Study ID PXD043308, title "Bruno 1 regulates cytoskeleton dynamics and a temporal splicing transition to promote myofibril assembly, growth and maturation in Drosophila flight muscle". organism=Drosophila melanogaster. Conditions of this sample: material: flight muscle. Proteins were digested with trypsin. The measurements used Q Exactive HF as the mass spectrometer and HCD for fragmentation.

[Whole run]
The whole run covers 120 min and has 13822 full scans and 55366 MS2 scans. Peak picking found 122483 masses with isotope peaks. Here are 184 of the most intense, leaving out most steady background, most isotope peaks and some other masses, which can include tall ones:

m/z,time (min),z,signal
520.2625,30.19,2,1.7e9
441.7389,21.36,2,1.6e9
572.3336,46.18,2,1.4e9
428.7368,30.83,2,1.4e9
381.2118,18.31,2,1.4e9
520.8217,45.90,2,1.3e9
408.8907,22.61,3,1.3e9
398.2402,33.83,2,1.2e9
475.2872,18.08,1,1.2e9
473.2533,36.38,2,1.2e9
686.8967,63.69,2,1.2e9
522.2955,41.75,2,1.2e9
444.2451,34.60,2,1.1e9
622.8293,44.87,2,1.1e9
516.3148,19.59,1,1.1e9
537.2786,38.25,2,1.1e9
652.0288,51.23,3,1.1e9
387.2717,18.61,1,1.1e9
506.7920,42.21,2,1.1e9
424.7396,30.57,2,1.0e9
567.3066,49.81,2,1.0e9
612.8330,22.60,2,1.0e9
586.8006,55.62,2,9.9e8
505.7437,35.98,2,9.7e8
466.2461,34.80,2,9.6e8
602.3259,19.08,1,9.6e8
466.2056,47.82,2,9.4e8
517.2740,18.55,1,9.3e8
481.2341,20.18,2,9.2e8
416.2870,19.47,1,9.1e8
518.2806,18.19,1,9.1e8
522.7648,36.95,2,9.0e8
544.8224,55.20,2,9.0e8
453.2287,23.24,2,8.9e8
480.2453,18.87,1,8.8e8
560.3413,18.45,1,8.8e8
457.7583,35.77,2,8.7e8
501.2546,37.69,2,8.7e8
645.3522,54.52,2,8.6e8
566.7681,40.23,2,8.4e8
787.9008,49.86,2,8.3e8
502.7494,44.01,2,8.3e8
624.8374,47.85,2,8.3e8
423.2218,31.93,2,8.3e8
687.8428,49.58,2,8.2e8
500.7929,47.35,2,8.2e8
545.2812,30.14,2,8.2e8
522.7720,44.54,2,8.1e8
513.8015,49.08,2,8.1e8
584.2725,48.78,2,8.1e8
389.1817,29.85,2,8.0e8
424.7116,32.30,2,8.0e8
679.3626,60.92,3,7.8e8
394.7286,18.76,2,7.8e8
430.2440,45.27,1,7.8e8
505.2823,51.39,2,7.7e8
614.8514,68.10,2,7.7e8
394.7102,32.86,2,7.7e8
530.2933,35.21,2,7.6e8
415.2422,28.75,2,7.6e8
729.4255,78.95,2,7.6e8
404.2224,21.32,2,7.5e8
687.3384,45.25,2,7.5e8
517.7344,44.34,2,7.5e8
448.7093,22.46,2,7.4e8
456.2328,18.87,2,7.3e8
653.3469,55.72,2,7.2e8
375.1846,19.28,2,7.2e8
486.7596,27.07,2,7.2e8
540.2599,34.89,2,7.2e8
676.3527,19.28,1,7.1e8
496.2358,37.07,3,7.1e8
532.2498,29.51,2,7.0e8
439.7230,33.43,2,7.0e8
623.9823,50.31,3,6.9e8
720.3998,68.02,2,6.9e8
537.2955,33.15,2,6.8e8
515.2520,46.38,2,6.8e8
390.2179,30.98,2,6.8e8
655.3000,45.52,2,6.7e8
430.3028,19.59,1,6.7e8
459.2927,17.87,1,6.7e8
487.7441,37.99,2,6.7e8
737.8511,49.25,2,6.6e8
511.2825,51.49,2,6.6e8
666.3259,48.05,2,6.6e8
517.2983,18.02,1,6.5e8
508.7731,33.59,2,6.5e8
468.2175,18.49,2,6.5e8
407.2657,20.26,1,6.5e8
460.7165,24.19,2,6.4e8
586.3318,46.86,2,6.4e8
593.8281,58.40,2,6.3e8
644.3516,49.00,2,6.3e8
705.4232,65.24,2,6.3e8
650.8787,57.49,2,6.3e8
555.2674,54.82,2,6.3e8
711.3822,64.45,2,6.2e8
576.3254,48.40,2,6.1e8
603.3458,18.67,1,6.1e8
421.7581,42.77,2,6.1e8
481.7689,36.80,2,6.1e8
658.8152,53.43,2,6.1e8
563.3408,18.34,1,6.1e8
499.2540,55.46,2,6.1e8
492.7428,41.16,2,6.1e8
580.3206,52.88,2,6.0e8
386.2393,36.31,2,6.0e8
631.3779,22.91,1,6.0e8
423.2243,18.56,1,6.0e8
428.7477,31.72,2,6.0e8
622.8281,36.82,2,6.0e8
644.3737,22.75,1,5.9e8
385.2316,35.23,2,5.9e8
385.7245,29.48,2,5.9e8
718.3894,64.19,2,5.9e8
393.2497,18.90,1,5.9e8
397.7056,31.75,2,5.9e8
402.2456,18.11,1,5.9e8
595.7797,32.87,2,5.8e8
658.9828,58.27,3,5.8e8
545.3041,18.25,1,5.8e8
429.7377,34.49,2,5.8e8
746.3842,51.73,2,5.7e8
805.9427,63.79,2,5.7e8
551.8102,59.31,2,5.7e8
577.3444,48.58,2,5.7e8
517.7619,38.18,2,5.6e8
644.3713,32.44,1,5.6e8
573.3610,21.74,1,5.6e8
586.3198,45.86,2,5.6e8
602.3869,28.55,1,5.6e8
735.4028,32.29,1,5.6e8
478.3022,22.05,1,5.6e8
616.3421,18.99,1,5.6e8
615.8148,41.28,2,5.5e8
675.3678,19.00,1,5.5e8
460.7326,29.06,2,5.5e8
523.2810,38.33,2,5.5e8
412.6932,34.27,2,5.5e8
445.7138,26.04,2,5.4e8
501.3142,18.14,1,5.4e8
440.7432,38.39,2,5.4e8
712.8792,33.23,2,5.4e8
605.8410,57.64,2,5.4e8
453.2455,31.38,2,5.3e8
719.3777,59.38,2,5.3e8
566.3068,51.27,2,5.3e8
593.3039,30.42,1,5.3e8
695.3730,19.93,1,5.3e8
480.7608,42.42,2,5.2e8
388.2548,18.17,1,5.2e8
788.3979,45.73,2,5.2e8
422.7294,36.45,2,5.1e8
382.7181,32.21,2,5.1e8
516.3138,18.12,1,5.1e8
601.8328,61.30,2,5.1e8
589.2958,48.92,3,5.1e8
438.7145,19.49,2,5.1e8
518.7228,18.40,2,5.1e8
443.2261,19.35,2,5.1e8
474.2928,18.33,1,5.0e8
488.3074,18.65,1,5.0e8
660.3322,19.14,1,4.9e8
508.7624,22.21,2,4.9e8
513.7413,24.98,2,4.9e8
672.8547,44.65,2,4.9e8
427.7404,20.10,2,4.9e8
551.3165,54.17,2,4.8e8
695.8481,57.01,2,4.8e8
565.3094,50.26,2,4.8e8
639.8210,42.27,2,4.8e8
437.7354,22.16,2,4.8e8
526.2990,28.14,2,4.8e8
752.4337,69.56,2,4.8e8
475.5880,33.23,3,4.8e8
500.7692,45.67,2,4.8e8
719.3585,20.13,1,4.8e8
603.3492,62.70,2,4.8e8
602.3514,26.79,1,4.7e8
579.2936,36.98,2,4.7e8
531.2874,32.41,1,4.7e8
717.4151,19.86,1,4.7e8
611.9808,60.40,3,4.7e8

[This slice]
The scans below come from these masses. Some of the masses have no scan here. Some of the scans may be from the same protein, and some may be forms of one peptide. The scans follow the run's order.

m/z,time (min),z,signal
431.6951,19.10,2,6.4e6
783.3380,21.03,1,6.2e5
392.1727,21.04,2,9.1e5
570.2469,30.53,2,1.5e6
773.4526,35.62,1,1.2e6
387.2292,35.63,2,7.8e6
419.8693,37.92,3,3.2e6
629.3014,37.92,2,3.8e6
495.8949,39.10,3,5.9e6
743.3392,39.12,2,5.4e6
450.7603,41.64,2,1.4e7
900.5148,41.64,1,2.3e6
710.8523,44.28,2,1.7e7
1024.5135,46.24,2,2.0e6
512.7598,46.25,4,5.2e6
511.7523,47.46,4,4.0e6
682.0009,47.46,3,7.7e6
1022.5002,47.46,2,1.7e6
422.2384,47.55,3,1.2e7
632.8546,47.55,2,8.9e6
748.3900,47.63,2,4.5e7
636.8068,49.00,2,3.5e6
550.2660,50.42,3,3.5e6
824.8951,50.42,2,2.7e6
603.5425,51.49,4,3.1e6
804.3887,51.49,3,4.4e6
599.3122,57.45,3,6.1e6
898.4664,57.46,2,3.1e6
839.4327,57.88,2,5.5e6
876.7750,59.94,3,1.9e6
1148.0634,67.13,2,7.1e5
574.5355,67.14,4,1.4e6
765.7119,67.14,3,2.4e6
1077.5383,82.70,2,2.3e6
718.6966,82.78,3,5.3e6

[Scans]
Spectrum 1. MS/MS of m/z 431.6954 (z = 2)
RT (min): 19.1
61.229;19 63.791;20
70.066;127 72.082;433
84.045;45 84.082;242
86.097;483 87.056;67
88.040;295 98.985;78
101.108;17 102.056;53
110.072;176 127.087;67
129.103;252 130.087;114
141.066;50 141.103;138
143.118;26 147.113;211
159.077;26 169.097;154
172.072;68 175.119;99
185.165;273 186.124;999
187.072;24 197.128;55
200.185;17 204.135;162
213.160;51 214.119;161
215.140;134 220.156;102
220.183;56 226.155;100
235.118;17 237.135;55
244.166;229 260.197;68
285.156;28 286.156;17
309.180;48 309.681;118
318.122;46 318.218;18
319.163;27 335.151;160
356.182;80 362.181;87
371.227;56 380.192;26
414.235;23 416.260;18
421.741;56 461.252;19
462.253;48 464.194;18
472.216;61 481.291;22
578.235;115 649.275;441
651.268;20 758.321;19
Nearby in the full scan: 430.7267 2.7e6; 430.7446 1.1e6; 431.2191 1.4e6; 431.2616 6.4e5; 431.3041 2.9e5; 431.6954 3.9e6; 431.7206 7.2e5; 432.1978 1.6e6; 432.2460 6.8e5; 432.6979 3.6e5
Candidate peptides:
#1 NVANEC[+57.0215]R | 0.99
Annotated peaks:
m/z 175.119: y1
m/z 335.151: y2
m/z 464.194: y3
m/z 578.235: y4
m/z 649.275: y5
m/z 214.119: b2
m/z 285.156: b3
m/z 318.122: y2-NH3
m/z 87.056: a1
m/z 186.124: a2
m/z 72.082: immonium V
m/z 84.045: immonium E-H2O
m/z 102.056: immonium E

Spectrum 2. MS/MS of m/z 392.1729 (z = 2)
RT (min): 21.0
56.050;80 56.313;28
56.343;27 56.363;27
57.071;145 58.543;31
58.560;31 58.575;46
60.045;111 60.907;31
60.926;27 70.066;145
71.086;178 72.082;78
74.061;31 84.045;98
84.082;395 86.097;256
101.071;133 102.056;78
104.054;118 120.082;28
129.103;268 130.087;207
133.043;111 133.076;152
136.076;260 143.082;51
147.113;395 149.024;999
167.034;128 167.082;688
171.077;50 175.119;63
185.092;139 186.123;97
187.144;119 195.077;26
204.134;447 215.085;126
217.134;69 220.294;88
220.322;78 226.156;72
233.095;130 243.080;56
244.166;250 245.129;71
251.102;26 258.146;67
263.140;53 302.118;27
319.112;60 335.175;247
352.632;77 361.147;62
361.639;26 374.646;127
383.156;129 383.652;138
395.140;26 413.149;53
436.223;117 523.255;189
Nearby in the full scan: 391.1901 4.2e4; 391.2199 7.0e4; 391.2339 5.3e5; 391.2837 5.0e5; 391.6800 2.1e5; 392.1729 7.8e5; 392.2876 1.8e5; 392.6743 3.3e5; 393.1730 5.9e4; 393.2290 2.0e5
Candidate peptides:
#1 EMSTMGK | 0.90
Annotated peaks:
m/z 147.113: y1
m/z 204.134: y2
m/z 335.175: y3
m/z 436.223: y4
m/z 523.255: y5
m/z 129.103: y1-H2O
m/z 130.087: y1-NH3
m/z 186.123: y2-H2O
m/z 243.080: b2-H2O
m/z 102.056: a1
m/z 233.095: a2
m/z 60.045: immonium S
m/z 74.061: immonium T
m/z 84.045: immonium E-H2O
m/z 84.082: immonium K-NH3
m/z 104.054: immonium M

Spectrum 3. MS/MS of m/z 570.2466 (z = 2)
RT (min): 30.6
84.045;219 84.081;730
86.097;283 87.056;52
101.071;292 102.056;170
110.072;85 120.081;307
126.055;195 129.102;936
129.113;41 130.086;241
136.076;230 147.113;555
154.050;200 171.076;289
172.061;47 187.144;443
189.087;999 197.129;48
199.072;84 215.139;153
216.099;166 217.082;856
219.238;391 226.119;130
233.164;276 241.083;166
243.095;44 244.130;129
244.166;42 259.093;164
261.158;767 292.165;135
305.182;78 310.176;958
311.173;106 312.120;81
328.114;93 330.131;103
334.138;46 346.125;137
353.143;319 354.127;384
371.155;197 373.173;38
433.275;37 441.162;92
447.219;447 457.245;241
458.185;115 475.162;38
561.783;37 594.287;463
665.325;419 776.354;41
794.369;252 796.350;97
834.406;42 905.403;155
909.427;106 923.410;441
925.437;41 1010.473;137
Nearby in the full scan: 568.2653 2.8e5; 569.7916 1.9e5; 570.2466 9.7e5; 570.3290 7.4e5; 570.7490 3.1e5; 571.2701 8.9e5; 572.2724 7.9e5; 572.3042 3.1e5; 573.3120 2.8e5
Candidate peptides:
#1 SEEEAFGENK | 0.99
Annotated peaks:
m/z 147.113: y1
m/z 261.158: y2
m/z 447.219: y4
m/z 594.287: y5
m/z 665.325: y6
m/z 794.369: y7
m/z 923.410: y8
m/z 217.082: b2
m/z 346.125: b3
m/z 475.162: b4
m/z 129.102: y1-H2O
m/z 130.086: y1-NH3
m/z 244.130: y2-NH3
m/z 373.173: y3-NH3
m/z 776.354: y7-H2O
m/z 905.403: y8-H2O
m/z 199.072: b2-H2O
m/z 328.114: b3-H2O
m/z 189.087: a2
m/z 241.083: int. EE-H2O
m/z 259.093: int. EE
m/z 312.120: int. EEA-H2O
m/z 330.131: int. EEA
m/z 334.138: int. FGE
m/z 84.045: immonium E-H2O
m/z 84.081: immonium K-NH3
m/z 87.056: immonium N
m/z 102.056: immonium E
m/z 120.081: immonium F

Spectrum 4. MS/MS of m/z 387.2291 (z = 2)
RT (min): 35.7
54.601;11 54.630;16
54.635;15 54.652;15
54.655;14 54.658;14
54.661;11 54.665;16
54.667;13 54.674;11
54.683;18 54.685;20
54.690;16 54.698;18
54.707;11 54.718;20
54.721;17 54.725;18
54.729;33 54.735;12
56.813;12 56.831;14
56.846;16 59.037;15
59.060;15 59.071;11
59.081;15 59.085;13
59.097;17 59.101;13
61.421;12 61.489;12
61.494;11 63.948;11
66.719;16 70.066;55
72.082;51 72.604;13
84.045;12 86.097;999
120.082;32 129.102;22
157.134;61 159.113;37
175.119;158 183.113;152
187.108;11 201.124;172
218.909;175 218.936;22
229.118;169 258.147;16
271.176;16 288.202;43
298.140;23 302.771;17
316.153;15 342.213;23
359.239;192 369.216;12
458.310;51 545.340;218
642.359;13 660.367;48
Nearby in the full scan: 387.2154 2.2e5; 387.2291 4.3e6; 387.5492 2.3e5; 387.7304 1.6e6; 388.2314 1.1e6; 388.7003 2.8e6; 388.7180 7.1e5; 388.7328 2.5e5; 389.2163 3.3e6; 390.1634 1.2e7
Candidate peptides:
#1 LDSVAIR | 0.99
Annotated peaks:
m/z 175.119: y1
m/z 288.202: y2
m/z 359.239: y3
m/z 458.310: y4
m/z 545.340: y5
m/z 660.367: y6
m/z 229.118: b2
m/z 316.153: b3
m/z 271.176: y2-NH3
m/z 342.213: y3-NH3
m/z 642.359: y6-H2O
m/z 298.140: b3-H2O
m/z 201.124: a2
m/z 159.113: int. SV-CO
m/z 187.108: int. SV
m/z 258.147: int. SVA
m/z 72.082: immonium V
m/z 86.097: immonium L/I

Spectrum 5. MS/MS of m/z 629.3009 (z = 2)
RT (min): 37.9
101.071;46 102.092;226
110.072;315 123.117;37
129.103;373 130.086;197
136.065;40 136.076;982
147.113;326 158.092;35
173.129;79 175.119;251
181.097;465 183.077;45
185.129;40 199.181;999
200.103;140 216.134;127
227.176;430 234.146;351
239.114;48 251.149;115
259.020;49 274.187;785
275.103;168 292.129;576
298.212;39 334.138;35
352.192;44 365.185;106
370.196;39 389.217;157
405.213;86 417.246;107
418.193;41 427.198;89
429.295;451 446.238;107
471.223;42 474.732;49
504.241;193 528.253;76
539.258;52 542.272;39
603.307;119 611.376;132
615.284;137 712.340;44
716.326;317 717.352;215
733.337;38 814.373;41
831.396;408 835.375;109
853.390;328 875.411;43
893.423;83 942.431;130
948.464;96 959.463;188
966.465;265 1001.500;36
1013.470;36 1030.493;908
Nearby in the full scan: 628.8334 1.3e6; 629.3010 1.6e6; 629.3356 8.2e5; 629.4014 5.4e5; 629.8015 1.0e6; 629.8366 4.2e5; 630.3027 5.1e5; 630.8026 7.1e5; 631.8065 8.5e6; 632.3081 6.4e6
Candidate peptides:
#1 YQLHTSYMSK | 0.99
Annotated peaks:
m/z 147.113: y1
m/z 234.146: y2
m/z 365.185: y3
m/z 528.253: y4
m/z 615.284: y5
m/z 716.326: y6
m/z 853.390: y7
m/z 427.198: y7(2+)
m/z 966.465: y8
m/z 292.129: b2
m/z 405.213: b3
m/z 542.272: b4
m/z 893.423: b7
m/z 129.103: y1-H2O
m/z 130.086: y1-NH3
m/z 216.134: y2-H2O
m/z 835.375: y7-H2O
m/z 418.193: y7-H2O(2+)
m/z 948.464: y8-H2O
m/z 474.732: y8-H2O(2+)
m/z 539.258: y9-NH3(2+)
m/z 275.103: b2-NH3
m/z 712.340: b6-H2O
m/z 875.411: b7-H2O
m/z 101.071: immonium Q
m/z 110.072: immonium H
m/z 136.076: immonium Y
Further peaks fit a co-eluting peptide: IIAQNNVDDVR/2 at m/z 628.83, with y1 175.119, b2 227.176, y2 274.187, b3 298.212, y3 389.217, y4 504.241, y5 603.307, y6 717.352, y7 831.396, y9 1030.493

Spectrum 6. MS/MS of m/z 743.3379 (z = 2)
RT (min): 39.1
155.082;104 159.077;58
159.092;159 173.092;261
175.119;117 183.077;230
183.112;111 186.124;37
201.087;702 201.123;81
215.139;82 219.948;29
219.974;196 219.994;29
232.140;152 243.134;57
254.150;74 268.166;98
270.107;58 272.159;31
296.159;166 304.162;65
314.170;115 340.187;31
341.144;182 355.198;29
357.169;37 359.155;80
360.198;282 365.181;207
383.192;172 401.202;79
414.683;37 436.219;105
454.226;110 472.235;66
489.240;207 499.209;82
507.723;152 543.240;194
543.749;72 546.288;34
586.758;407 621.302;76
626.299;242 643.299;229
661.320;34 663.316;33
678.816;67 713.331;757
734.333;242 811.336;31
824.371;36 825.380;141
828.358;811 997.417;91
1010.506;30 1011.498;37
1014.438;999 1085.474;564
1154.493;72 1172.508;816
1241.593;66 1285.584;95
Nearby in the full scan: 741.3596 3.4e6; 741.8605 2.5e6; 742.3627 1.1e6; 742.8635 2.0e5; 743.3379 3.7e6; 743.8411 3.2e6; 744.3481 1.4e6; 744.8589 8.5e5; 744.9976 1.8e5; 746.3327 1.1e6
Candidate peptides:
#1 EALSAWDSHEQGR | 0.99
Annotated peaks:
m/z 175.119: y1
m/z 232.140: y2
m/z 360.198: y3
m/z 489.240: y4
m/z 626.299: y5
m/z 713.331: y6
m/z 357.169: y6(2+)
m/z 828.358: y7
m/z 414.683: y7(2+)
m/z 1014.438: y8
m/z 507.723: y8(2+)
m/z 1085.474: y9
m/z 543.240: y9(2+)
m/z 1172.508: y10
m/z 586.758: y10(2+)
m/z 1285.584: y11
m/z 643.299: y11(2+)
m/z 678.816: y12(2+)
m/z 201.087: b2
m/z 314.170: b3
m/z 401.202: b4
m/z 472.235: b5
m/z 811.336: y7-NH3
m/z 997.417: y8-NH3
m/z 499.209: y8-NH3(2+)
m/z 1154.493: y10-H2O
m/z 183.077: b2-H2O
m/z 296.159: b3-H2O
m/z 383.192: b4-H2O
m/z 454.226: b5-H2O
m/z 173.092: a2
m/z 734.333: p-H2O(2+)
m/z 159.077: int. SA
m/z 183.112: int. LS-H2O
m/z 201.123: int. LS
m/z 254.150: int. ALS-H2O
m/z 272.159: int. ALS
m/z 159.092: immonium W

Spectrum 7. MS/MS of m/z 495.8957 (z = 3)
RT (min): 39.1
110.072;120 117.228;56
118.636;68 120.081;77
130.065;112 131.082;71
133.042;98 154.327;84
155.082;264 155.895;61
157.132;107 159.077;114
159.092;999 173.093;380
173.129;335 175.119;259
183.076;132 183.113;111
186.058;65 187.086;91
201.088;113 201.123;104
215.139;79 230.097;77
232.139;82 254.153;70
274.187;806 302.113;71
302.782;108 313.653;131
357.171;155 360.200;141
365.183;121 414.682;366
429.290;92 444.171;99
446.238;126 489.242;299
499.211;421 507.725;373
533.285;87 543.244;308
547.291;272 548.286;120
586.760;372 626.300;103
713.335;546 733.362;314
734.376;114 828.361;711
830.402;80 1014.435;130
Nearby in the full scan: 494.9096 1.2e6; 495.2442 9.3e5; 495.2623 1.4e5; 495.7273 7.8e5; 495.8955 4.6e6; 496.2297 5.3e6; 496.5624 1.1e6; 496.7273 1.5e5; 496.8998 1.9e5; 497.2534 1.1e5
The same neutral mass as scan 6, in a different charge state and at about the same time. Recurring here: that scan's y6, y6(2+), y7, y7(2+), y8, y8(2+), y9(2+) and y10(2+).
Candidate peptides:
#1 EALSAWDSHEQGR | 0.99
Annotated peaks:
m/z 175.119: y1
m/z 232.139: y2
m/z 360.200: y3
m/z 489.242: y4
m/z 626.300: y5
m/z 313.653: y5(2+)
m/z 713.335: y6
m/z 357.171: y6(2+)
m/z 828.361: y7
m/z 414.682: y7(2+)
m/z 1014.435: y8
m/z 507.725: y8(2+)
m/z 543.244: y9(2+)
m/z 586.760: y10(2+)
m/z 201.088: b2
m/z 499.211: y8-NH3(2+)
m/z 183.076: b2-H2O
m/z 173.093: a2
m/z 131.082: int. SA-CO
m/z 159.077: int. SA
m/z 173.129: int. LS-CO
m/z 183.113: int. LS-H2O
m/z 201.123: int. LS
m/z 302.113: int. WD
m/z 110.072: immonium H
m/z 159.092: immonium W

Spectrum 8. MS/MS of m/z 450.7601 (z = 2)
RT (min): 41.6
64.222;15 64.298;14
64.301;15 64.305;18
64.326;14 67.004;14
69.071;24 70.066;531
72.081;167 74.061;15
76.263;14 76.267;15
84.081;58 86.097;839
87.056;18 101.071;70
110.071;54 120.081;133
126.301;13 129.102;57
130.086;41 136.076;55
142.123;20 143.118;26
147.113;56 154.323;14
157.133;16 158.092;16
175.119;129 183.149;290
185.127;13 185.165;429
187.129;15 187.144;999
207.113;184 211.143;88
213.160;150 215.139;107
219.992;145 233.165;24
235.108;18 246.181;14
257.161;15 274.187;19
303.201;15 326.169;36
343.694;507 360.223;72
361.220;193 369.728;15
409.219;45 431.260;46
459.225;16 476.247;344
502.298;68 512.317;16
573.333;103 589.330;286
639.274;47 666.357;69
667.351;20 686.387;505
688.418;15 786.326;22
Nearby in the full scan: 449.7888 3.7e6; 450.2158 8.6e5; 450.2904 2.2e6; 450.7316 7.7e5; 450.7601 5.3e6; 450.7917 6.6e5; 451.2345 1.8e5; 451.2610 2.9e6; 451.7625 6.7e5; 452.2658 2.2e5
Candidate peptides:
#1 TIPLDSVR | 0.99
Annotated peaks:
m/z 175.119: y1
m/z 274.187: y2
m/z 361.220: y3
m/z 476.247: y4
m/z 589.330: y5
m/z 686.387: y6
m/z 343.694: y6(2+)
m/z 215.139: b2
m/z 158.092: y1-NH3
m/z 257.161: y2-NH3
m/z 459.225: y4-NH3
m/z 74.061: a1
m/z 187.144: a2
m/z 183.149: int. IP-CO
m/z 211.143: int. IP
m/z 326.169: int. PLD
m/z 70.066: immonium P
m/z 72.081: immonium V
m/z 86.097: immonium L/I
Further peaks fit a co-eluting peptide: IVLAAAGGVK/2 at m/z 449.79, with y1 147.113, b2 213.160, y2 246.181, y3 303.201, y4 360.223, y5 431.260, y6 502.298, y7 573.333

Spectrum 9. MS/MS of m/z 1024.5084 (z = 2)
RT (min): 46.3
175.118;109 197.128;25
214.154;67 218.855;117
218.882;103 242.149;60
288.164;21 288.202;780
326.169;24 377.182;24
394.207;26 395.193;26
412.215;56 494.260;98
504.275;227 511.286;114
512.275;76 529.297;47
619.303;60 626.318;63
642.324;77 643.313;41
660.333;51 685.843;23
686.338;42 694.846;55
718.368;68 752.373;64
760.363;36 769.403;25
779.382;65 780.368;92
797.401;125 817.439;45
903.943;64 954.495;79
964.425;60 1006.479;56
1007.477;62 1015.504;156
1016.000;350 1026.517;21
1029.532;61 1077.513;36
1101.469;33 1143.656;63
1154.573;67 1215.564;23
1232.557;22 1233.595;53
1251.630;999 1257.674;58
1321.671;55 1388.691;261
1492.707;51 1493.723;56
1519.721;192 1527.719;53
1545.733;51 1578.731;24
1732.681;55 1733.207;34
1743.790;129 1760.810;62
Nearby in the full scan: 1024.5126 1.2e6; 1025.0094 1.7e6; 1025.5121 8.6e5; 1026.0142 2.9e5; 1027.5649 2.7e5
Candidate peptides:
#1 QITSVMHPEAHVVDTDIR | 0.90
Annotated peaks:
m/z 175.118: y1
m/z 288.202: y2
m/z 504.275: y4
m/z 619.303: y5
m/z 718.368: y6
m/z 817.439: y7
m/z 954.495: y8
m/z 1154.573: y10
m/z 1251.630: y11
m/z 626.318: y11(2+)
m/z 1388.691: y12
m/z 694.846: y12(2+)
m/z 1519.721: y13
m/z 760.363: y13(2+)
m/z 903.943: y16(2+)
m/z 242.149: b2
m/z 529.297: b5
m/z 660.333: b6
m/z 797.401: b7
m/z 1760.810: b16
m/z 685.843: y12-H2O(2+)
m/z 686.338: y12-NH3(2+)
m/z 326.169: b3-NH3
m/z 412.215: b4-H2O
m/z 511.286: b5-H2O
m/z 512.275: b5-NH3
m/z 642.324: b6-H2O
m/z 643.313: b6-NH3
m/z 779.382: b7-H2O
m/z 780.368: b7-NH3
m/z 1527.719: b14-NH3
m/z 1743.790: b16-NH3
m/z 214.154: a2
m/z 769.403: a7
m/z 1015.504: p-H2O(2+)
m/z 1016.000: p-NH3(2+)

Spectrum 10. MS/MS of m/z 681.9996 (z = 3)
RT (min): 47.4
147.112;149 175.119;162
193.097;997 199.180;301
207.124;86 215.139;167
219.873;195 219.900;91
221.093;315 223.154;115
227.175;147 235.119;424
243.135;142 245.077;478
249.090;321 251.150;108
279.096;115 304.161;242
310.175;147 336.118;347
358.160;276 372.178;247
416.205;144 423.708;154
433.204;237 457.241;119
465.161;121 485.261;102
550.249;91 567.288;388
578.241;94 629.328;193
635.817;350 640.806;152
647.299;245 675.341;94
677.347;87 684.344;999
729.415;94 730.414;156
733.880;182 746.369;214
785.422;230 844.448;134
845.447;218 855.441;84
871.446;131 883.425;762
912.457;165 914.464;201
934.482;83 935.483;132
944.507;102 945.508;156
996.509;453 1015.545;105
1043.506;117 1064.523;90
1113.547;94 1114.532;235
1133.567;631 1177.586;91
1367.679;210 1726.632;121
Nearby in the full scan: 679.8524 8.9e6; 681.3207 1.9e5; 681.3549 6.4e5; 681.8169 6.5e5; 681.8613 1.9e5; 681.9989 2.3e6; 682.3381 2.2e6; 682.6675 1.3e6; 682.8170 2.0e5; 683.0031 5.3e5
Candidate peptides:
#1 GYDELVPHHIHVVDEER | 0.99
Annotated peaks:
m/z 175.119: y1
m/z 304.161: y2
m/z 433.204: y3
m/z 647.299: y5
m/z 746.369: y6
m/z 883.425: y7
m/z 996.509: y8
m/z 1133.567: y9
m/z 567.288: y9(2+)
m/z 635.817: y10(2+)
m/z 1367.679: y11
m/z 684.344: y11(2+)
m/z 733.880: y12(2+)
m/z 912.457: y15(2+)
m/z 221.093: b2
m/z 336.118: b3
m/z 465.161: b4
m/z 578.241: b5
m/z 675.341: y11-H2O(2+)
m/z 640.806: b11-H2O(2+)
m/z 193.097: a2
m/z 550.249: a5
m/z 207.124: int. PH-CO
m/z 215.139: int. EL-CO
m/z 223.154: int. HI-CO
m/z 235.119: int. PH
m/z 243.135: int. EL
m/z 245.077: int. DE
m/z 251.150: int. HI
m/z 279.096: int. YD
m/z 358.160: int. DEL
m/z 372.178: int. PHH
m/z 485.261: int. PHHI

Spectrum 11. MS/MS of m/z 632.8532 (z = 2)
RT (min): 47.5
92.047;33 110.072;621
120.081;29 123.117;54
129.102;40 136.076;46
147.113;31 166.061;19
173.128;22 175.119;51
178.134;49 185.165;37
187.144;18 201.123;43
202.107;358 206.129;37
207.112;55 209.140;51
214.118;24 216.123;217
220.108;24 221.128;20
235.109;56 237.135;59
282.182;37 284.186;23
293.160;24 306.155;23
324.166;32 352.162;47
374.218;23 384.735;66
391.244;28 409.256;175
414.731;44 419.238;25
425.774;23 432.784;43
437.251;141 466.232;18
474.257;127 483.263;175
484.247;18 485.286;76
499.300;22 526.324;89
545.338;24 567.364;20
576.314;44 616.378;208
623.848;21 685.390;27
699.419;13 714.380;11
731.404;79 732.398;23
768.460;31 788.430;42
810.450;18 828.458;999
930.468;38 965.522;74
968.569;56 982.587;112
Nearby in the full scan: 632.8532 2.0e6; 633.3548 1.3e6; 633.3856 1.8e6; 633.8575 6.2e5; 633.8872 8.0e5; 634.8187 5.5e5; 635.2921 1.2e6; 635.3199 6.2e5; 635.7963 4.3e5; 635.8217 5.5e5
Candidate peptides:
#1 LSVHPDASLLGR | 0.99
Annotated peaks:
m/z 175.119: y1
m/z 545.338: y5
m/z 616.378: y6
m/z 731.404: y7
m/z 828.458: y8
m/z 414.731: y8(2+)
m/z 965.522: y9
m/z 483.263: y9(2+)
m/z 576.314: y11(2+)
m/z 201.123: b2
m/z 437.251: b4
m/z 714.380: y7-NH3
m/z 810.450: y8-H2O
m/z 474.257: y9-H2O(2+)
m/z 282.182: b3-H2O
m/z 419.238: b4-H2O
m/z 173.128: a2
m/z 409.256: a4
m/z 623.848: p-H2O(2+)
m/z 209.140: int. VH-CO
m/z 237.135: int. VH
m/z 306.155: int. SVH-H2O
m/z 324.166: int. SVH
m/z 110.072: immonium H

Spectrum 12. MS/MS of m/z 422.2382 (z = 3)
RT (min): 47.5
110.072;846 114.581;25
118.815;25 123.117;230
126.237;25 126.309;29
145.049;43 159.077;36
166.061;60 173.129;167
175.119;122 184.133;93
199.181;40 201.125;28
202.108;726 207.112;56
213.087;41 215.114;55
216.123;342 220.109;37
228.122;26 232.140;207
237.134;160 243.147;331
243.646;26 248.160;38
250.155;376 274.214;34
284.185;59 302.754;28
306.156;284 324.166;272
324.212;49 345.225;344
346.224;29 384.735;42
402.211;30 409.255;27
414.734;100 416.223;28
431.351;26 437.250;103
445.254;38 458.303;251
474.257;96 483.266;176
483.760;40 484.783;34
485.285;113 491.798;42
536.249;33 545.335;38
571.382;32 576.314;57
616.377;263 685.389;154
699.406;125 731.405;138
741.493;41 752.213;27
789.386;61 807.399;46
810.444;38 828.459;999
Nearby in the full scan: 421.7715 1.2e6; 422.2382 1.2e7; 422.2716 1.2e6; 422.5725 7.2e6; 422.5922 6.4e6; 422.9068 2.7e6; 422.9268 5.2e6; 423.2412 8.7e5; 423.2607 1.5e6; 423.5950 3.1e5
The same neutral mass as scan 11, in a different charge state and at about the same time. Recurring here: scan 11's y1, y5, y6, y7, y8, y8(2+), y9(2+) and y11(2+).
Candidate peptides:
#1 LSVHPDASLLGR | 0.99
Annotated peaks:
m/z 175.119: y1
m/z 232.140: y2
m/z 345.225: y3
m/z 458.303: y4
m/z 545.335: y5
m/z 616.377: y6
m/z 731.405: y7
m/z 828.459: y8
m/z 414.734: y8(2+)
m/z 483.266: y9(2+)
m/z 576.314: y11(2+)
m/z 201.125: b2
m/z 437.250: b4
m/z 807.399: b8
m/z 215.114: y2-NH3
m/z 810.444: y8-H2O
m/z 474.257: y9-H2O(2+)
m/z 789.386: b8-H2O
m/z 173.129: a2
m/z 409.255: a4
m/z 159.077: int. AS
m/z 213.087: int. PD
m/z 237.134: int. VH
m/z 306.156: int. SVH-H2O
m/z 324.166: int. SVH
m/z 110.072: immonium H

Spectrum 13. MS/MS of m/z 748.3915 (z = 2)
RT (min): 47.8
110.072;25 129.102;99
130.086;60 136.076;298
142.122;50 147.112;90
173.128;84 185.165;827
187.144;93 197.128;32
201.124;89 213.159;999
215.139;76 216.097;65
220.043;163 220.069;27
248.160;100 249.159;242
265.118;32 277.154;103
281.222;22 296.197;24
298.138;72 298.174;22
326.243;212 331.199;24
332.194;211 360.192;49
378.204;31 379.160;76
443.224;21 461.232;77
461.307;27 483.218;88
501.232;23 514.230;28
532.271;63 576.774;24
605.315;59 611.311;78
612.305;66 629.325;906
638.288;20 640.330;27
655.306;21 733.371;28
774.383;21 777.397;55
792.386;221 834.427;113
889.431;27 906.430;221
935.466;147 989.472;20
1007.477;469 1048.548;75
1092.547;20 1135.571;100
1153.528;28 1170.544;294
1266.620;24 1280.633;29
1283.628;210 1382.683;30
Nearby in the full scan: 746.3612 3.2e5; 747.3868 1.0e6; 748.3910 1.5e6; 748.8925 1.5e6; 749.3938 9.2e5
Candidate peptides:
#1 IVLYTNYPAEGQK | 0.99
Annotated peaks:
m/z 147.112: y1
m/z 332.194: y3
m/z 461.232: y4
m/z 532.271: y5
m/z 629.325: y6
m/z 792.386: y7
m/z 906.430: y8
m/z 1007.477: y9
m/z 1170.544: y10
m/z 1283.628: y11
m/z 1382.683: y12
m/z 213.159: b2
m/z 326.243: b3
m/z 129.102: y1-H2O
m/z 130.086: y1-NH3
m/z 443.224: y4-H2O
m/z 611.311: y6-H2O
m/z 774.383: y7-H2O
m/z 989.472: y9-H2O
m/z 576.774: y10-H2O(2+)
m/z 185.165: a2
m/z 216.097: int. TN
m/z 249.159: int. LY-CO
m/z 265.118: int. YT
m/z 277.154: int. LY
m/z 298.138: int. PAE
m/z 360.192: int. LYT-H2O
m/z 378.204: int. LYT
m/z 379.160: int. YTN
m/z 483.218: int. PAEGQ
m/z 136.076: immonium Y

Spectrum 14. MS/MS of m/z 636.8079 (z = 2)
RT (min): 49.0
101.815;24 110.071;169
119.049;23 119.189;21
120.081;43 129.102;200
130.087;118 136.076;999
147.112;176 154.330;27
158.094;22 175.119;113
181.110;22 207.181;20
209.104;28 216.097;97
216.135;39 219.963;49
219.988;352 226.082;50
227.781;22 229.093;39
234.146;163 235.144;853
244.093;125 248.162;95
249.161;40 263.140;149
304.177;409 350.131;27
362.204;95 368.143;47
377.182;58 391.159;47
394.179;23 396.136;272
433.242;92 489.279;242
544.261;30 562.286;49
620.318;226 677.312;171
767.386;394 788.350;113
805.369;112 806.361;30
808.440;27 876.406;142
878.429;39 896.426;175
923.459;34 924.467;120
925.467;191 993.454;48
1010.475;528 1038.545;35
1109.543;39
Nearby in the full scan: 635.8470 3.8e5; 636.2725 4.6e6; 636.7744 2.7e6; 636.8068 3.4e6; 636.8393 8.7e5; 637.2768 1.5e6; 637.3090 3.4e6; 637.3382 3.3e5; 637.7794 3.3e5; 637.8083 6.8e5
Candidate peptides:
#1 YVNEFMSQVR | 0.99
Annotated peaks:
m/z 175.119: y1
m/z 489.279: y4
m/z 620.318: y5
m/z 767.386: y6
m/z 896.426: y7
m/z 1010.475: y8
m/z 1109.543: y9
m/z 263.140: b2
m/z 377.182: b3
m/z 158.094: y1-NH3
m/z 993.454: y8-NH3
m/z 235.144: a2
m/z 216.097: int. SQ
m/z 226.082: int. NE-H2O
m/z 244.093: int. NE
m/z 391.159: int. NEF
m/z 120.081: immonium F
m/z 136.076: immonium Y

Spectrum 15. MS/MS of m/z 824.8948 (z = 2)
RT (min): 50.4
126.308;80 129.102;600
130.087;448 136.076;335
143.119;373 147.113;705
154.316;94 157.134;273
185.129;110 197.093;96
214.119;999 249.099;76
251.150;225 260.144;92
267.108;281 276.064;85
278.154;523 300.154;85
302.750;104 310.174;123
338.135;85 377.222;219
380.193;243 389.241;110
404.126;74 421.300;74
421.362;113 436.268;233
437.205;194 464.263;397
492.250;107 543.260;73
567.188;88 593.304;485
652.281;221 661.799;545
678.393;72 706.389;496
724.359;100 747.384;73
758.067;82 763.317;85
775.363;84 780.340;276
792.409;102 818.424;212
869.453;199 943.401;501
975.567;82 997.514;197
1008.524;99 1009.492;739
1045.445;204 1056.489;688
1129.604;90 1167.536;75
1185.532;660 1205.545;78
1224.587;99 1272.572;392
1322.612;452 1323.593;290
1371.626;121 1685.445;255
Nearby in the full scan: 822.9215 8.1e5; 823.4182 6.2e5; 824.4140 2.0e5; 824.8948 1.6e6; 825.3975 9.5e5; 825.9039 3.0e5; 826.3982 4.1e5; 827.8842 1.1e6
Candidate peptides:
#1 VNIHELYQC[+57.0215]DVMK | 0.99
Annotated peaks:
m/z 147.113: y1
m/z 278.154: y2
m/z 377.222: y3
m/z 492.250: y4
m/z 652.281: y5
m/z 780.340: y6
m/z 943.401: y7
m/z 1056.489: y8
m/z 1185.532: y9
m/z 661.799: y10(2+)
m/z 775.363: y12(2+)
m/z 214.119: b2
m/z 464.263: b4
m/z 593.304: b5
m/z 706.389: b6
m/z 869.453: b7
m/z 997.514: b8
m/z 1272.572: b10
m/z 1371.626: b11
m/z 129.102: y1-H2O
m/z 130.087: y1-NH3
m/z 260.144: y2-H2O
m/z 763.317: y6-NH3
m/z 197.093: b2-NH3
m/z 310.174: b3-NH3
m/z 436.268: a4
m/z 678.393: a6
m/z 249.099: int. HE-H2O
m/z 251.150: int. IH
m/z 267.108: int. HE
m/z 276.064: int. C[+57.0215]D
m/z 380.193: int. IHE
m/z 404.126: int. QC[+57.0215]D
m/z 543.260: int. HELY
m/z 567.188: int. YQC[+57.0215]D
m/z 136.076: immonium Y

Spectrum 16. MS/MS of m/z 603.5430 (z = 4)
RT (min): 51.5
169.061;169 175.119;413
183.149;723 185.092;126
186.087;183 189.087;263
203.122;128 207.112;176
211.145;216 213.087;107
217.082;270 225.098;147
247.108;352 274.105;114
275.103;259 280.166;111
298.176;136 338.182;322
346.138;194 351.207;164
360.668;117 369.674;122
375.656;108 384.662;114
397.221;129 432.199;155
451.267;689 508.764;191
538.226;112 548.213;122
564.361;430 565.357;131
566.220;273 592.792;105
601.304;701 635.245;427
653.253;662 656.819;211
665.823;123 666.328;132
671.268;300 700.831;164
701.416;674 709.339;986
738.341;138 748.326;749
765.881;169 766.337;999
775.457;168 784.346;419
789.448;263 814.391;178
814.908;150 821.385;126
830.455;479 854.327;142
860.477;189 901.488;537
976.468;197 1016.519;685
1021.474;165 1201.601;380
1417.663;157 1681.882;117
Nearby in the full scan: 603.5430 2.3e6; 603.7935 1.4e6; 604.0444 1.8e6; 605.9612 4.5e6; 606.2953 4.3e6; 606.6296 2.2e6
Candidate peptides:
#1 ETESHSIPISEGQDAEHILYR | 0.99
Annotated peaks:
m/z 175.119: y1
m/z 338.182: y2
m/z 451.267: y3
m/z 701.416: y5
m/z 351.207: y5(2+)
m/z 830.455: y6
m/z 901.488: y7
m/z 1016.519: y8
m/z 508.764: y8(2+)
m/z 1201.601: y10
m/z 601.304: y10(2+)
m/z 665.823: y11(2+)
m/z 1417.663: y12
m/z 709.339: y12(2+)
m/z 765.881: y13(2+)
m/z 671.268: b6
m/z 784.346: b7
m/z 592.792: y10-NH3(2+)
m/z 656.819: y11-H2O(2+)
m/z 700.831: y12-NH3(2+)
m/z 213.087: b2-H2O
m/z 566.220: b5-H2O
m/z 653.253: b6-H2O
m/z 766.337: b7-H2O
m/z 432.199: b8-H2O(2+)
m/z 976.468: b9-H2O
m/z 183.149: int. IP-CO
m/z 186.087: int. GQ
m/z 189.087: int. ES-CO
m/z 211.145: int. IP
m/z 217.082: int. ES
m/z 225.098: int. SH
m/z 274.105: int. SEG
m/z 280.166: int. SIP-H2O
m/z 298.176: int. SIP
m/z 666.328: y11(2+) 13C

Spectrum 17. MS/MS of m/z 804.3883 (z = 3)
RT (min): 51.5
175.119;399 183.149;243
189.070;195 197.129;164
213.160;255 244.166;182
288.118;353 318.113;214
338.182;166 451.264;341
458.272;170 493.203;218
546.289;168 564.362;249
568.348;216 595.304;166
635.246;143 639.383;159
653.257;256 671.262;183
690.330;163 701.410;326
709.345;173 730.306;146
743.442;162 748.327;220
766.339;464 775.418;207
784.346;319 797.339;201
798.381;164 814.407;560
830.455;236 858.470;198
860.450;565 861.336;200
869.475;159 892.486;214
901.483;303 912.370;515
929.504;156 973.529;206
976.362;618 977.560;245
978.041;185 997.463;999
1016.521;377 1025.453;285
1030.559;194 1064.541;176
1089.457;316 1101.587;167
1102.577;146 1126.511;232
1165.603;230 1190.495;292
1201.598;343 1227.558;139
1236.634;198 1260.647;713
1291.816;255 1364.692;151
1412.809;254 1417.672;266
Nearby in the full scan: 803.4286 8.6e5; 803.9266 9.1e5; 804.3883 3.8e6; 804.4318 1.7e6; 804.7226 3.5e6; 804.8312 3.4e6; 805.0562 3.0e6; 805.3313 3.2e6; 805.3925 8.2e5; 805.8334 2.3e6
Same neutral mass as scan 16, at another charge and at about the same time. The peaks in common include scan 16's y3, y5, y6, y7, y8, y10, y12 and y12(2+).
Candidate peptides:
#1 ETESHSIPISEGQDAEHILYR | 0.99
Annotated peaks:
m/z 175.119: y1
m/z 338.182: y2
m/z 451.264: y3
m/z 701.410: y5
m/z 830.455: y6
m/z 901.483: y7
m/z 1016.521: y8
m/z 1201.598: y10
m/z 1417.672: y12
m/z 709.345: y12(2+)
m/z 814.407: y14(2+)
m/z 671.262: b6
m/z 784.346: b7
m/z 653.257: b6-H2O
m/z 766.339: b7-H2O
m/z 798.381: p-H2O(3+)
Further peaks fit a co-eluting peptide: MGETTIDMM[+15.9949]YGGMR/2 at m/z 804.83, with b2 189.070, b3 318.113, y6 730.306, y9 1089.457, y10 1190.495

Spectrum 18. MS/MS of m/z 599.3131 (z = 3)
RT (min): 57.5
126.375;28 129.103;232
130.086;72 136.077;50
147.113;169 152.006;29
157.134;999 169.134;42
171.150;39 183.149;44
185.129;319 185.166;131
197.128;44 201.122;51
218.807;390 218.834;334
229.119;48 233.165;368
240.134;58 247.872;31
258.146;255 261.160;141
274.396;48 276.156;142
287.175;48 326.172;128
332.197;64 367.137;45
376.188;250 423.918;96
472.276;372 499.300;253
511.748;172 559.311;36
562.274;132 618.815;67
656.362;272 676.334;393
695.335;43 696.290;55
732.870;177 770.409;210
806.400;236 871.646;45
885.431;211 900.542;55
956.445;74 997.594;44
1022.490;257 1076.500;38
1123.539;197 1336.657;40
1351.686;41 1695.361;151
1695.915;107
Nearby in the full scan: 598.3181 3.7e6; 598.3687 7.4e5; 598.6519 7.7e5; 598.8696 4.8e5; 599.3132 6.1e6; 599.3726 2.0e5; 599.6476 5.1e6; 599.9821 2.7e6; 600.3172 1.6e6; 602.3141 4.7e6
Candidate peptides:
#1 ALFLDLTHDNPSPVEK | 0.99
Annotated peaks:
m/z 147.113: y1
m/z 276.156: y2
m/z 472.276: y4
m/z 559.311: y5
m/z 656.362: y6
m/z 770.409: y7
m/z 885.431: y8
m/z 1022.490: y9
m/z 511.748: y9(2+)
m/z 1123.539: y10
m/z 562.274: y10(2+)
m/z 618.815: y11(2+)
m/z 676.334: y12(2+)
m/z 732.870: y13(2+)
m/z 806.400: y14(2+)
m/z 185.129: b2
m/z 332.197: b3
m/z 129.103: y1-H2O
m/z 130.086: y1-NH3
m/z 258.146: y2-H2O
m/z 157.134: a2
m/z 169.134: int. PV-CO
m/z 197.128: int. PV
m/z 201.122: int. LD-CO
m/z 229.119: int. LD
m/z 233.165: int. LF-CO
m/z 261.160: int. LF
m/z 326.172: int. PVE
m/z 367.137: int. HDN
m/z 376.188: int. FLD

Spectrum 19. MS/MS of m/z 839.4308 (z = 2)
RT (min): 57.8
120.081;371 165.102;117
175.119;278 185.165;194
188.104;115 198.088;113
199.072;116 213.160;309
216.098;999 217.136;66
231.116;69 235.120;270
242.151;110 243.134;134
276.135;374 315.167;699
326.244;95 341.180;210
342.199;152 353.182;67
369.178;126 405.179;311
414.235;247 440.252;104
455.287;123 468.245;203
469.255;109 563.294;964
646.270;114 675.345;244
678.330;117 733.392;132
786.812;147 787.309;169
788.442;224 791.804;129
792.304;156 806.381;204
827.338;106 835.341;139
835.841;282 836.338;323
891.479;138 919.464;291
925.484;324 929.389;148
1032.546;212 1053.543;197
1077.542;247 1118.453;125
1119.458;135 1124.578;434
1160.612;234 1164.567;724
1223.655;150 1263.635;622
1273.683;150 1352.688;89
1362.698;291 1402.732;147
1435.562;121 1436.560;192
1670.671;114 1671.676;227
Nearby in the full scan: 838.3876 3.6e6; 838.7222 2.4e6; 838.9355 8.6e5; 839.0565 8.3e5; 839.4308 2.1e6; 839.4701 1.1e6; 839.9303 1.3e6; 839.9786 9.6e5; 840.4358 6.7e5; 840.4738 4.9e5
Candidate peptides:
#1 FQEIQLIQDPQYR | 0.99
Annotated peaks:
m/z 175.119: y1
m/z 563.294: y4
m/z 678.330: y5
m/z 806.381: y6
m/z 919.464: y7
m/z 1032.546: y8
m/z 1160.612: y9
m/z 1273.683: y10
m/z 1402.732: y11
m/z 276.135: b2
m/z 405.179: b3
m/z 120.081: immonium F

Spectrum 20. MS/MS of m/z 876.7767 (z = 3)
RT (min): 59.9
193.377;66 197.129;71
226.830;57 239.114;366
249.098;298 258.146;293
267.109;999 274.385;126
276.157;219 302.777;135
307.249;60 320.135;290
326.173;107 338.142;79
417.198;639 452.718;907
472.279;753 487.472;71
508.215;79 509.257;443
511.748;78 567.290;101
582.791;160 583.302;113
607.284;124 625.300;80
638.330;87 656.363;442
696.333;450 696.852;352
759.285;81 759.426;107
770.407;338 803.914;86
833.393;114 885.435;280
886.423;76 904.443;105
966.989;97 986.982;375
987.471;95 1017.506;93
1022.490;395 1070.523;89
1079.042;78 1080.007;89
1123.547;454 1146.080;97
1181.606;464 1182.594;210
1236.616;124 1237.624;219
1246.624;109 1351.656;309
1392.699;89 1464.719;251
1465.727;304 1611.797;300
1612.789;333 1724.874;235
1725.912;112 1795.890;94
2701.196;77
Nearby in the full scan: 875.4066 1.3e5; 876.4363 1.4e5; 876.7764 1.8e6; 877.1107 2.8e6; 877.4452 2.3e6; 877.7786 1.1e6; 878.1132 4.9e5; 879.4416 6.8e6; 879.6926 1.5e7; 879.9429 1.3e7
Compared with scan 18, this peptide measures about 832.39 Da heavier. Shared peaks include scan 18's y2, y4, y6, y7, y8, y9, y9(2+) and y10. Shifted by that mass: that scan's b2 to 1017.506 (b10 here).
Candidate peptides:
#1 HEATSVAHALFLDLTHDNPSPVEK | 0.99
Annotated peaks:
m/z 276.157: y2
m/z 472.279: y4
m/z 656.363: y6
m/z 770.407: y7
m/z 885.435: y8
m/z 1022.490: y9
m/z 511.748: y9(2+)
m/z 1123.547: y10
m/z 1236.616: y11
m/z 1351.656: y12
m/z 1464.719: y13
m/z 1611.797: y14
m/z 1724.874: y15
m/z 1795.890: y16
m/z 966.989: y17(2+)
m/z 1146.080: y21(2+)
m/z 1181.606: y22(2+)
m/z 267.109: b2
m/z 338.142: b3
m/z 625.300: b6
m/z 696.333: b7
m/z 833.393: b8
m/z 417.198: b8(2+)
m/z 904.443: b9
m/z 452.718: b9(2+)
m/z 1017.506: b10
m/z 509.257: b10(2+)
m/z 582.791: b11(2+)
m/z 1392.699: b13
m/z 696.852: b13(2+)
m/z 803.914: b15(2+)
m/z 986.982: b18(2+)
m/z 1079.042: b20(2+)
m/z 258.146: y2-H2O
m/z 1237.624: y23-NH3(2+)
m/z 249.098: b2-H2O
m/z 320.135: b3-H2O
m/z 508.215: b5-H2O
m/z 607.284: b6-H2O
m/z 886.423: b9-H2O
m/z 1070.523: b20-NH3(2+)
m/z 239.114: a2
m/z 197.129: int. PV
m/z 326.173: int. PVE
m/z 1465.727: y13 13C
m/z 1612.789: y14 13C

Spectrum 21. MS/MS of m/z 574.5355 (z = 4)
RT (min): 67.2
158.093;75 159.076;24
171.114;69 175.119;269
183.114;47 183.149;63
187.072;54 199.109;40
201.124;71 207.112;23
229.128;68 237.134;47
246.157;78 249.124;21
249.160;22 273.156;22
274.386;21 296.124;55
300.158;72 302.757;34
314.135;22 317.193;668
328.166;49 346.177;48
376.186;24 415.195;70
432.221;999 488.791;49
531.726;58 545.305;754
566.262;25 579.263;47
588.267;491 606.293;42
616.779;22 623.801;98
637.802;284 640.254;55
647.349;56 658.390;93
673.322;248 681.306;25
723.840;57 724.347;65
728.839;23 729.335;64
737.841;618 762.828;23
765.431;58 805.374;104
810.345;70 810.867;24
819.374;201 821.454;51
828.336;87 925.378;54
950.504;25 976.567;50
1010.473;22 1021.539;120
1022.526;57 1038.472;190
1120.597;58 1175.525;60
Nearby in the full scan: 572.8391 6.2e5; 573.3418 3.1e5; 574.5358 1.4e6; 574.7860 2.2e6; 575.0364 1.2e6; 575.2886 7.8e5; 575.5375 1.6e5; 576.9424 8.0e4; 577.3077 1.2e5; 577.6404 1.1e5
Candidate peptides:
#1 LDNC[+57.0215]HSTPLHVAEYLLDAAR | 0.99
Annotated peaks:
m/z 175.119: y1
m/z 246.157: y2
m/z 317.193: y3
m/z 432.221: y4
m/z 545.305: y5
m/z 273.156: y5(2+)
m/z 658.390: y6
m/z 821.454: y7
m/z 950.504: y8
m/z 1021.539: y9
m/z 1120.597: y10
m/z 640.254: b5
m/z 828.336: b7
m/z 925.378: b8
m/z 1038.472: b9
m/z 1175.525: b10
m/z 588.267: b10(2+)
m/z 637.802: b11(2+)
m/z 673.322: b12(2+)
m/z 737.841: b13(2+)
m/z 819.374: b14(2+)
m/z 158.093: y1-NH3
m/z 229.128: y2-NH3
m/z 415.195: y4-NH3
m/z 579.263: b10-H2O(2+)
m/z 728.839: b13-H2O(2+)
m/z 729.335: b13-NH3(2+)
m/z 810.867: b14-NH3(2+)
m/z 201.124: a2
m/z 1010.473: a9
m/z 159.076: int. DA-CO
m/z 171.114: int. VA
m/z 187.072: int. DA
m/z 199.109: int. TP
m/z 237.134: int. HV
m/z 300.158: int. VAE
m/z 647.349: int. PLHVAE

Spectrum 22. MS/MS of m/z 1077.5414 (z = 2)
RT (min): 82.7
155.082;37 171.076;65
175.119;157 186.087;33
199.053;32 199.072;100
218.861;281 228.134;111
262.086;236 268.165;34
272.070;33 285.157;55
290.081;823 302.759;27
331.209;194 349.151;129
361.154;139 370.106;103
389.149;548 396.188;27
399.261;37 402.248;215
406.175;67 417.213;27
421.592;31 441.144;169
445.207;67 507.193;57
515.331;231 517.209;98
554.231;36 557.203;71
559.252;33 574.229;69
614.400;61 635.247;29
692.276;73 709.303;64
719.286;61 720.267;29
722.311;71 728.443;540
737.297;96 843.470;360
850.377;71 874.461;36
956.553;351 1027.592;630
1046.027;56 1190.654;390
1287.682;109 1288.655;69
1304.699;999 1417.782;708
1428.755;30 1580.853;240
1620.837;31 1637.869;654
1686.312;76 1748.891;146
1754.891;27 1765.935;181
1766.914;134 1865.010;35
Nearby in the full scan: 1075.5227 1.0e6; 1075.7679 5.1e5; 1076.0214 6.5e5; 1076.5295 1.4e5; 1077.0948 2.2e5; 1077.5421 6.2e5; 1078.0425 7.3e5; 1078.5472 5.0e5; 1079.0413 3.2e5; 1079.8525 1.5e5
Candidate peptides:
#1 C[+57.0215]EVQGYINYAIDNVLAGVR | 0.99
Annotated peaks:
m/z 175.119: y1
m/z 331.209: y3
m/z 402.248: y4
m/z 515.331: y5
m/z 614.400: y6
m/z 728.443: y7
m/z 843.470: y8
m/z 956.553: y9
m/z 1027.592: y10
m/z 1190.654: y11
m/z 1304.699: y12
m/z 1417.782: y13
m/z 1580.853: y14
m/z 1637.869: y15
m/z 1765.935: y16
m/z 1865.010: y17
m/z 290.081: b2
m/z 389.149: b3
m/z 517.209: b4
m/z 574.229: b5
m/z 737.297: b6
m/z 850.377: b7
m/z 1287.682: y12-NH3
m/z 1620.837: y15-NH3
m/z 1748.891: y16-NH3
m/z 874.461: y16-H2O(2+)
m/z 272.070: b2-H2O
m/z 557.203: b5-NH3
m/z 719.286: b6-H2O
m/z 720.267: b6-NH3
m/z 262.086: a2
m/z 361.154: a3
m/z 709.303: a6
m/z 186.087: int. QG
m/z 228.134: int. VQ
m/z 285.157: int. VQG
m/z 349.151: int. QGY

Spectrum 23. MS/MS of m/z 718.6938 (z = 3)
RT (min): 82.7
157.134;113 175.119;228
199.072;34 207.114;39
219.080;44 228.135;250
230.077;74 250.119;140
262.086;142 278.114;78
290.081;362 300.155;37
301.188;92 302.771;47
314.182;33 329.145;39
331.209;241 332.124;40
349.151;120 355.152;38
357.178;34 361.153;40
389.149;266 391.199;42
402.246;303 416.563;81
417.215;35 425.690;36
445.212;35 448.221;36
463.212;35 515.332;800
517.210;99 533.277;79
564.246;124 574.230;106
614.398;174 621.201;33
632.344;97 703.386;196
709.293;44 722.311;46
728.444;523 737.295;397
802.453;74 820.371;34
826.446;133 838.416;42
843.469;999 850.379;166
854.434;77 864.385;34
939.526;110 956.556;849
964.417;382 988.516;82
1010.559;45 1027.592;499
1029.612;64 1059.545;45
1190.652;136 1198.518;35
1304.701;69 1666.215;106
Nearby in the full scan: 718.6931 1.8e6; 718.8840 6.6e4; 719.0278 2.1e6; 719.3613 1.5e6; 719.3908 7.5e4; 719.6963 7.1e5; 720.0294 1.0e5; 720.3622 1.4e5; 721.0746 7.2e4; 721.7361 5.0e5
Same neutral mass as scan 22, in a different charge state and at about the same time. The peaks in common include scan 22's y5, y6, y7, y8, y9, y10, y11 and y12.
Candidate peptides:
#1 C[+57.0215]EVQGYINYAIDNVLAGVR | 0.99
Annotated peaks:
m/z 175.119: y1
m/z 331.209: y3
m/z 402.246: y4
m/z 515.332: y5
m/z 614.398: y6
m/z 728.444: y7
m/z 843.469: y8
m/z 956.556: y9
m/z 1027.592: y10
m/z 1190.652: y11
m/z 1304.701: y12
m/z 290.081: b2
m/z 389.149: b3
m/z 517.210: b4
m/z 574.230: b5
m/z 737.295: b6
m/z 850.379: b7
m/z 964.417: b8
m/z 1198.518: b10
m/z 314.182: y3-NH3
m/z 826.446: y8-NH3
m/z 939.526: y9-NH3
m/z 1010.559: y10-NH3
m/z 988.516: y18-H2O(2+)
m/z 262.086: a2
m/z 361.153: a3
m/z 228.135: int. VQ
m/z 230.077: int. DN
m/z 250.119: int. NY-CO
m/z 278.114: int. NY
m/z 300.155: int. AID
m/z 329.145: int. DNV
m/z 349.151: int. QGY
m/z 357.178: int. EVQ
m/z 391.199: int. YIN
m/z 448.221: int. VQGY

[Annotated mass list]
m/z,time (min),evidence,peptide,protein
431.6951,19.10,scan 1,NVANEC[+57.0215]R,Glycogen debranching enzyme (C7LAB1)
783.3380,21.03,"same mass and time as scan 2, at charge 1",EMSTMGK,Glycogen debranching enzyme (C7LAB1)
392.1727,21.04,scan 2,EMSTMGK,Glycogen debranching enzyme (C7LAB1)
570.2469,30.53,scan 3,SEEEAFGENK,Glycogen debranching enzyme (C7LAB1)
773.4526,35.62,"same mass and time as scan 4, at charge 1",LDSVAIR,Glycogen debranching enzyme (C7LAB1)
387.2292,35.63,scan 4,LDSVAIR,Glycogen debranching enzyme (C7LAB1)
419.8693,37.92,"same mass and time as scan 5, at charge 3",YQLHTSYMSK,Glycogen debranching enzyme (C7LAB1)
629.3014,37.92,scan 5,YQLHTSYMSK,Glycogen debranching enzyme (C7LAB1)
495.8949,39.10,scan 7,EALSAWDSHEQGR,Glycogen debranching enzyme (C7LAB1)
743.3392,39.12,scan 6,EALSAWDSHEQGR,Glycogen debranching enzyme (C7LAB1)
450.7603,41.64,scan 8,TIPLDSVR,Glycogen debranching enzyme (C7LAB1)
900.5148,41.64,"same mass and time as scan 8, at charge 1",TIPLDSVR,Glycogen debranching enzyme (C7LAB1)
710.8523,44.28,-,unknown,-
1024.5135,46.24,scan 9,QITSVMHPEAHVVDTDIR,Glycogen debranching enzyme (C7LAB1)
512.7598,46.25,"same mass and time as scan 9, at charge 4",QITSVMHPEAHVVDTDIR,Glycogen debranching enzyme (C7LAB1)
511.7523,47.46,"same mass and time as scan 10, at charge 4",GYDELVPHHIHVVDEER,Glycogen debranching enzyme (C7LAB1)
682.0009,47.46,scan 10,GYDELVPHHIHVVDEER,Glycogen debranching enzyme (C7LAB1)
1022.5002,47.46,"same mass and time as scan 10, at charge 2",GYDELVPHHIHVVDEER,Glycogen debranching enzyme (C7LAB1)
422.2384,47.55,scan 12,LSVHPDASLLGR,Glycogen debranching enzyme (C7LAB1)
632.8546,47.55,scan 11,LSVHPDASLLGR,Glycogen debranching enzyme (C7LAB1)
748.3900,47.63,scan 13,IVLYTNYPAEGQK,Glycogen debranching enzyme (C7LAB1)
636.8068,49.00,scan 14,YVNEFMSQVR,Glycogen debranching enzyme (C7LAB1)
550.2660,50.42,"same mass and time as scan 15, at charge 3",VNIHELYQC[+57.0215]DVMK,Glycogen debranching enzyme (C7LAB1)
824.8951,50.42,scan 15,VNIHELYQC[+57.0215]DVMK,Glycogen debranching enzyme (C7LAB1)
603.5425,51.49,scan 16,ETESHSIPISEGQDAEHILYR,Glycogen debranching enzyme (C7LAB1)
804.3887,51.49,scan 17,ETESHSIPISEGQDAEHILYR,Glycogen debranching enzyme (C7LAB1)
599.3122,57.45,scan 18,ALFLDLTHDNPSPVEK,Glycogen debranching enzyme (C7LAB1)
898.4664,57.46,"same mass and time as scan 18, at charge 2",ALFLDLTHDNPSPVEK,Glycogen debranching enzyme (C7LAB1)
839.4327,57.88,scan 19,FQEIQLIQDPQYR,Glycogen debranching enzyme (C7LAB1)
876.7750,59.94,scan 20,HEATSVAHALFLDLTHDNPSPVEK,Glycogen debranching enzyme (C7LAB1)
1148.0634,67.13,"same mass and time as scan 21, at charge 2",LDNC[+57.0215]HSTPLHVAEYLLDAAR,Glycogen debranching enzyme (C7LAB1)
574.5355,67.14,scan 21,LDNC[+57.0215]HSTPLHVAEYLLDAAR,Glycogen debranching enzyme (C7LAB1)
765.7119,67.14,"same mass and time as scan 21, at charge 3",LDNC[+57.0215]HSTPLHVAEYLLDAAR,Glycogen debranching enzyme (C7LAB1)
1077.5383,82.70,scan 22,C[+57.0215]EVQGYINYAIDNVLAGVR,Glycogen debranching enzyme (C7LAB1)
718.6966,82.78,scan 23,C[+57.0215]EVQGYINYAIDNVLAGVR,Glycogen debranching enzyme (C7LAB1)

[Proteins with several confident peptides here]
- Scans 1, 2, 3, 4, 5, 6, 7, 8, 9, 10, 11, 12, 13, 14, 15, 16, 17, 18, 19, 20, 21, 22 and 23: 19 peptides of Glycogen debranching enzyme (CG9485-RB, C7LAB1). These scans cover residues 38-47, 64-70, 98-125, 132-143, 145-157, 175-192, 242-249, 408-440, 447-466, 515-533, 657-676, 711-723, 743-766 and 791-807 of its 1640 residues.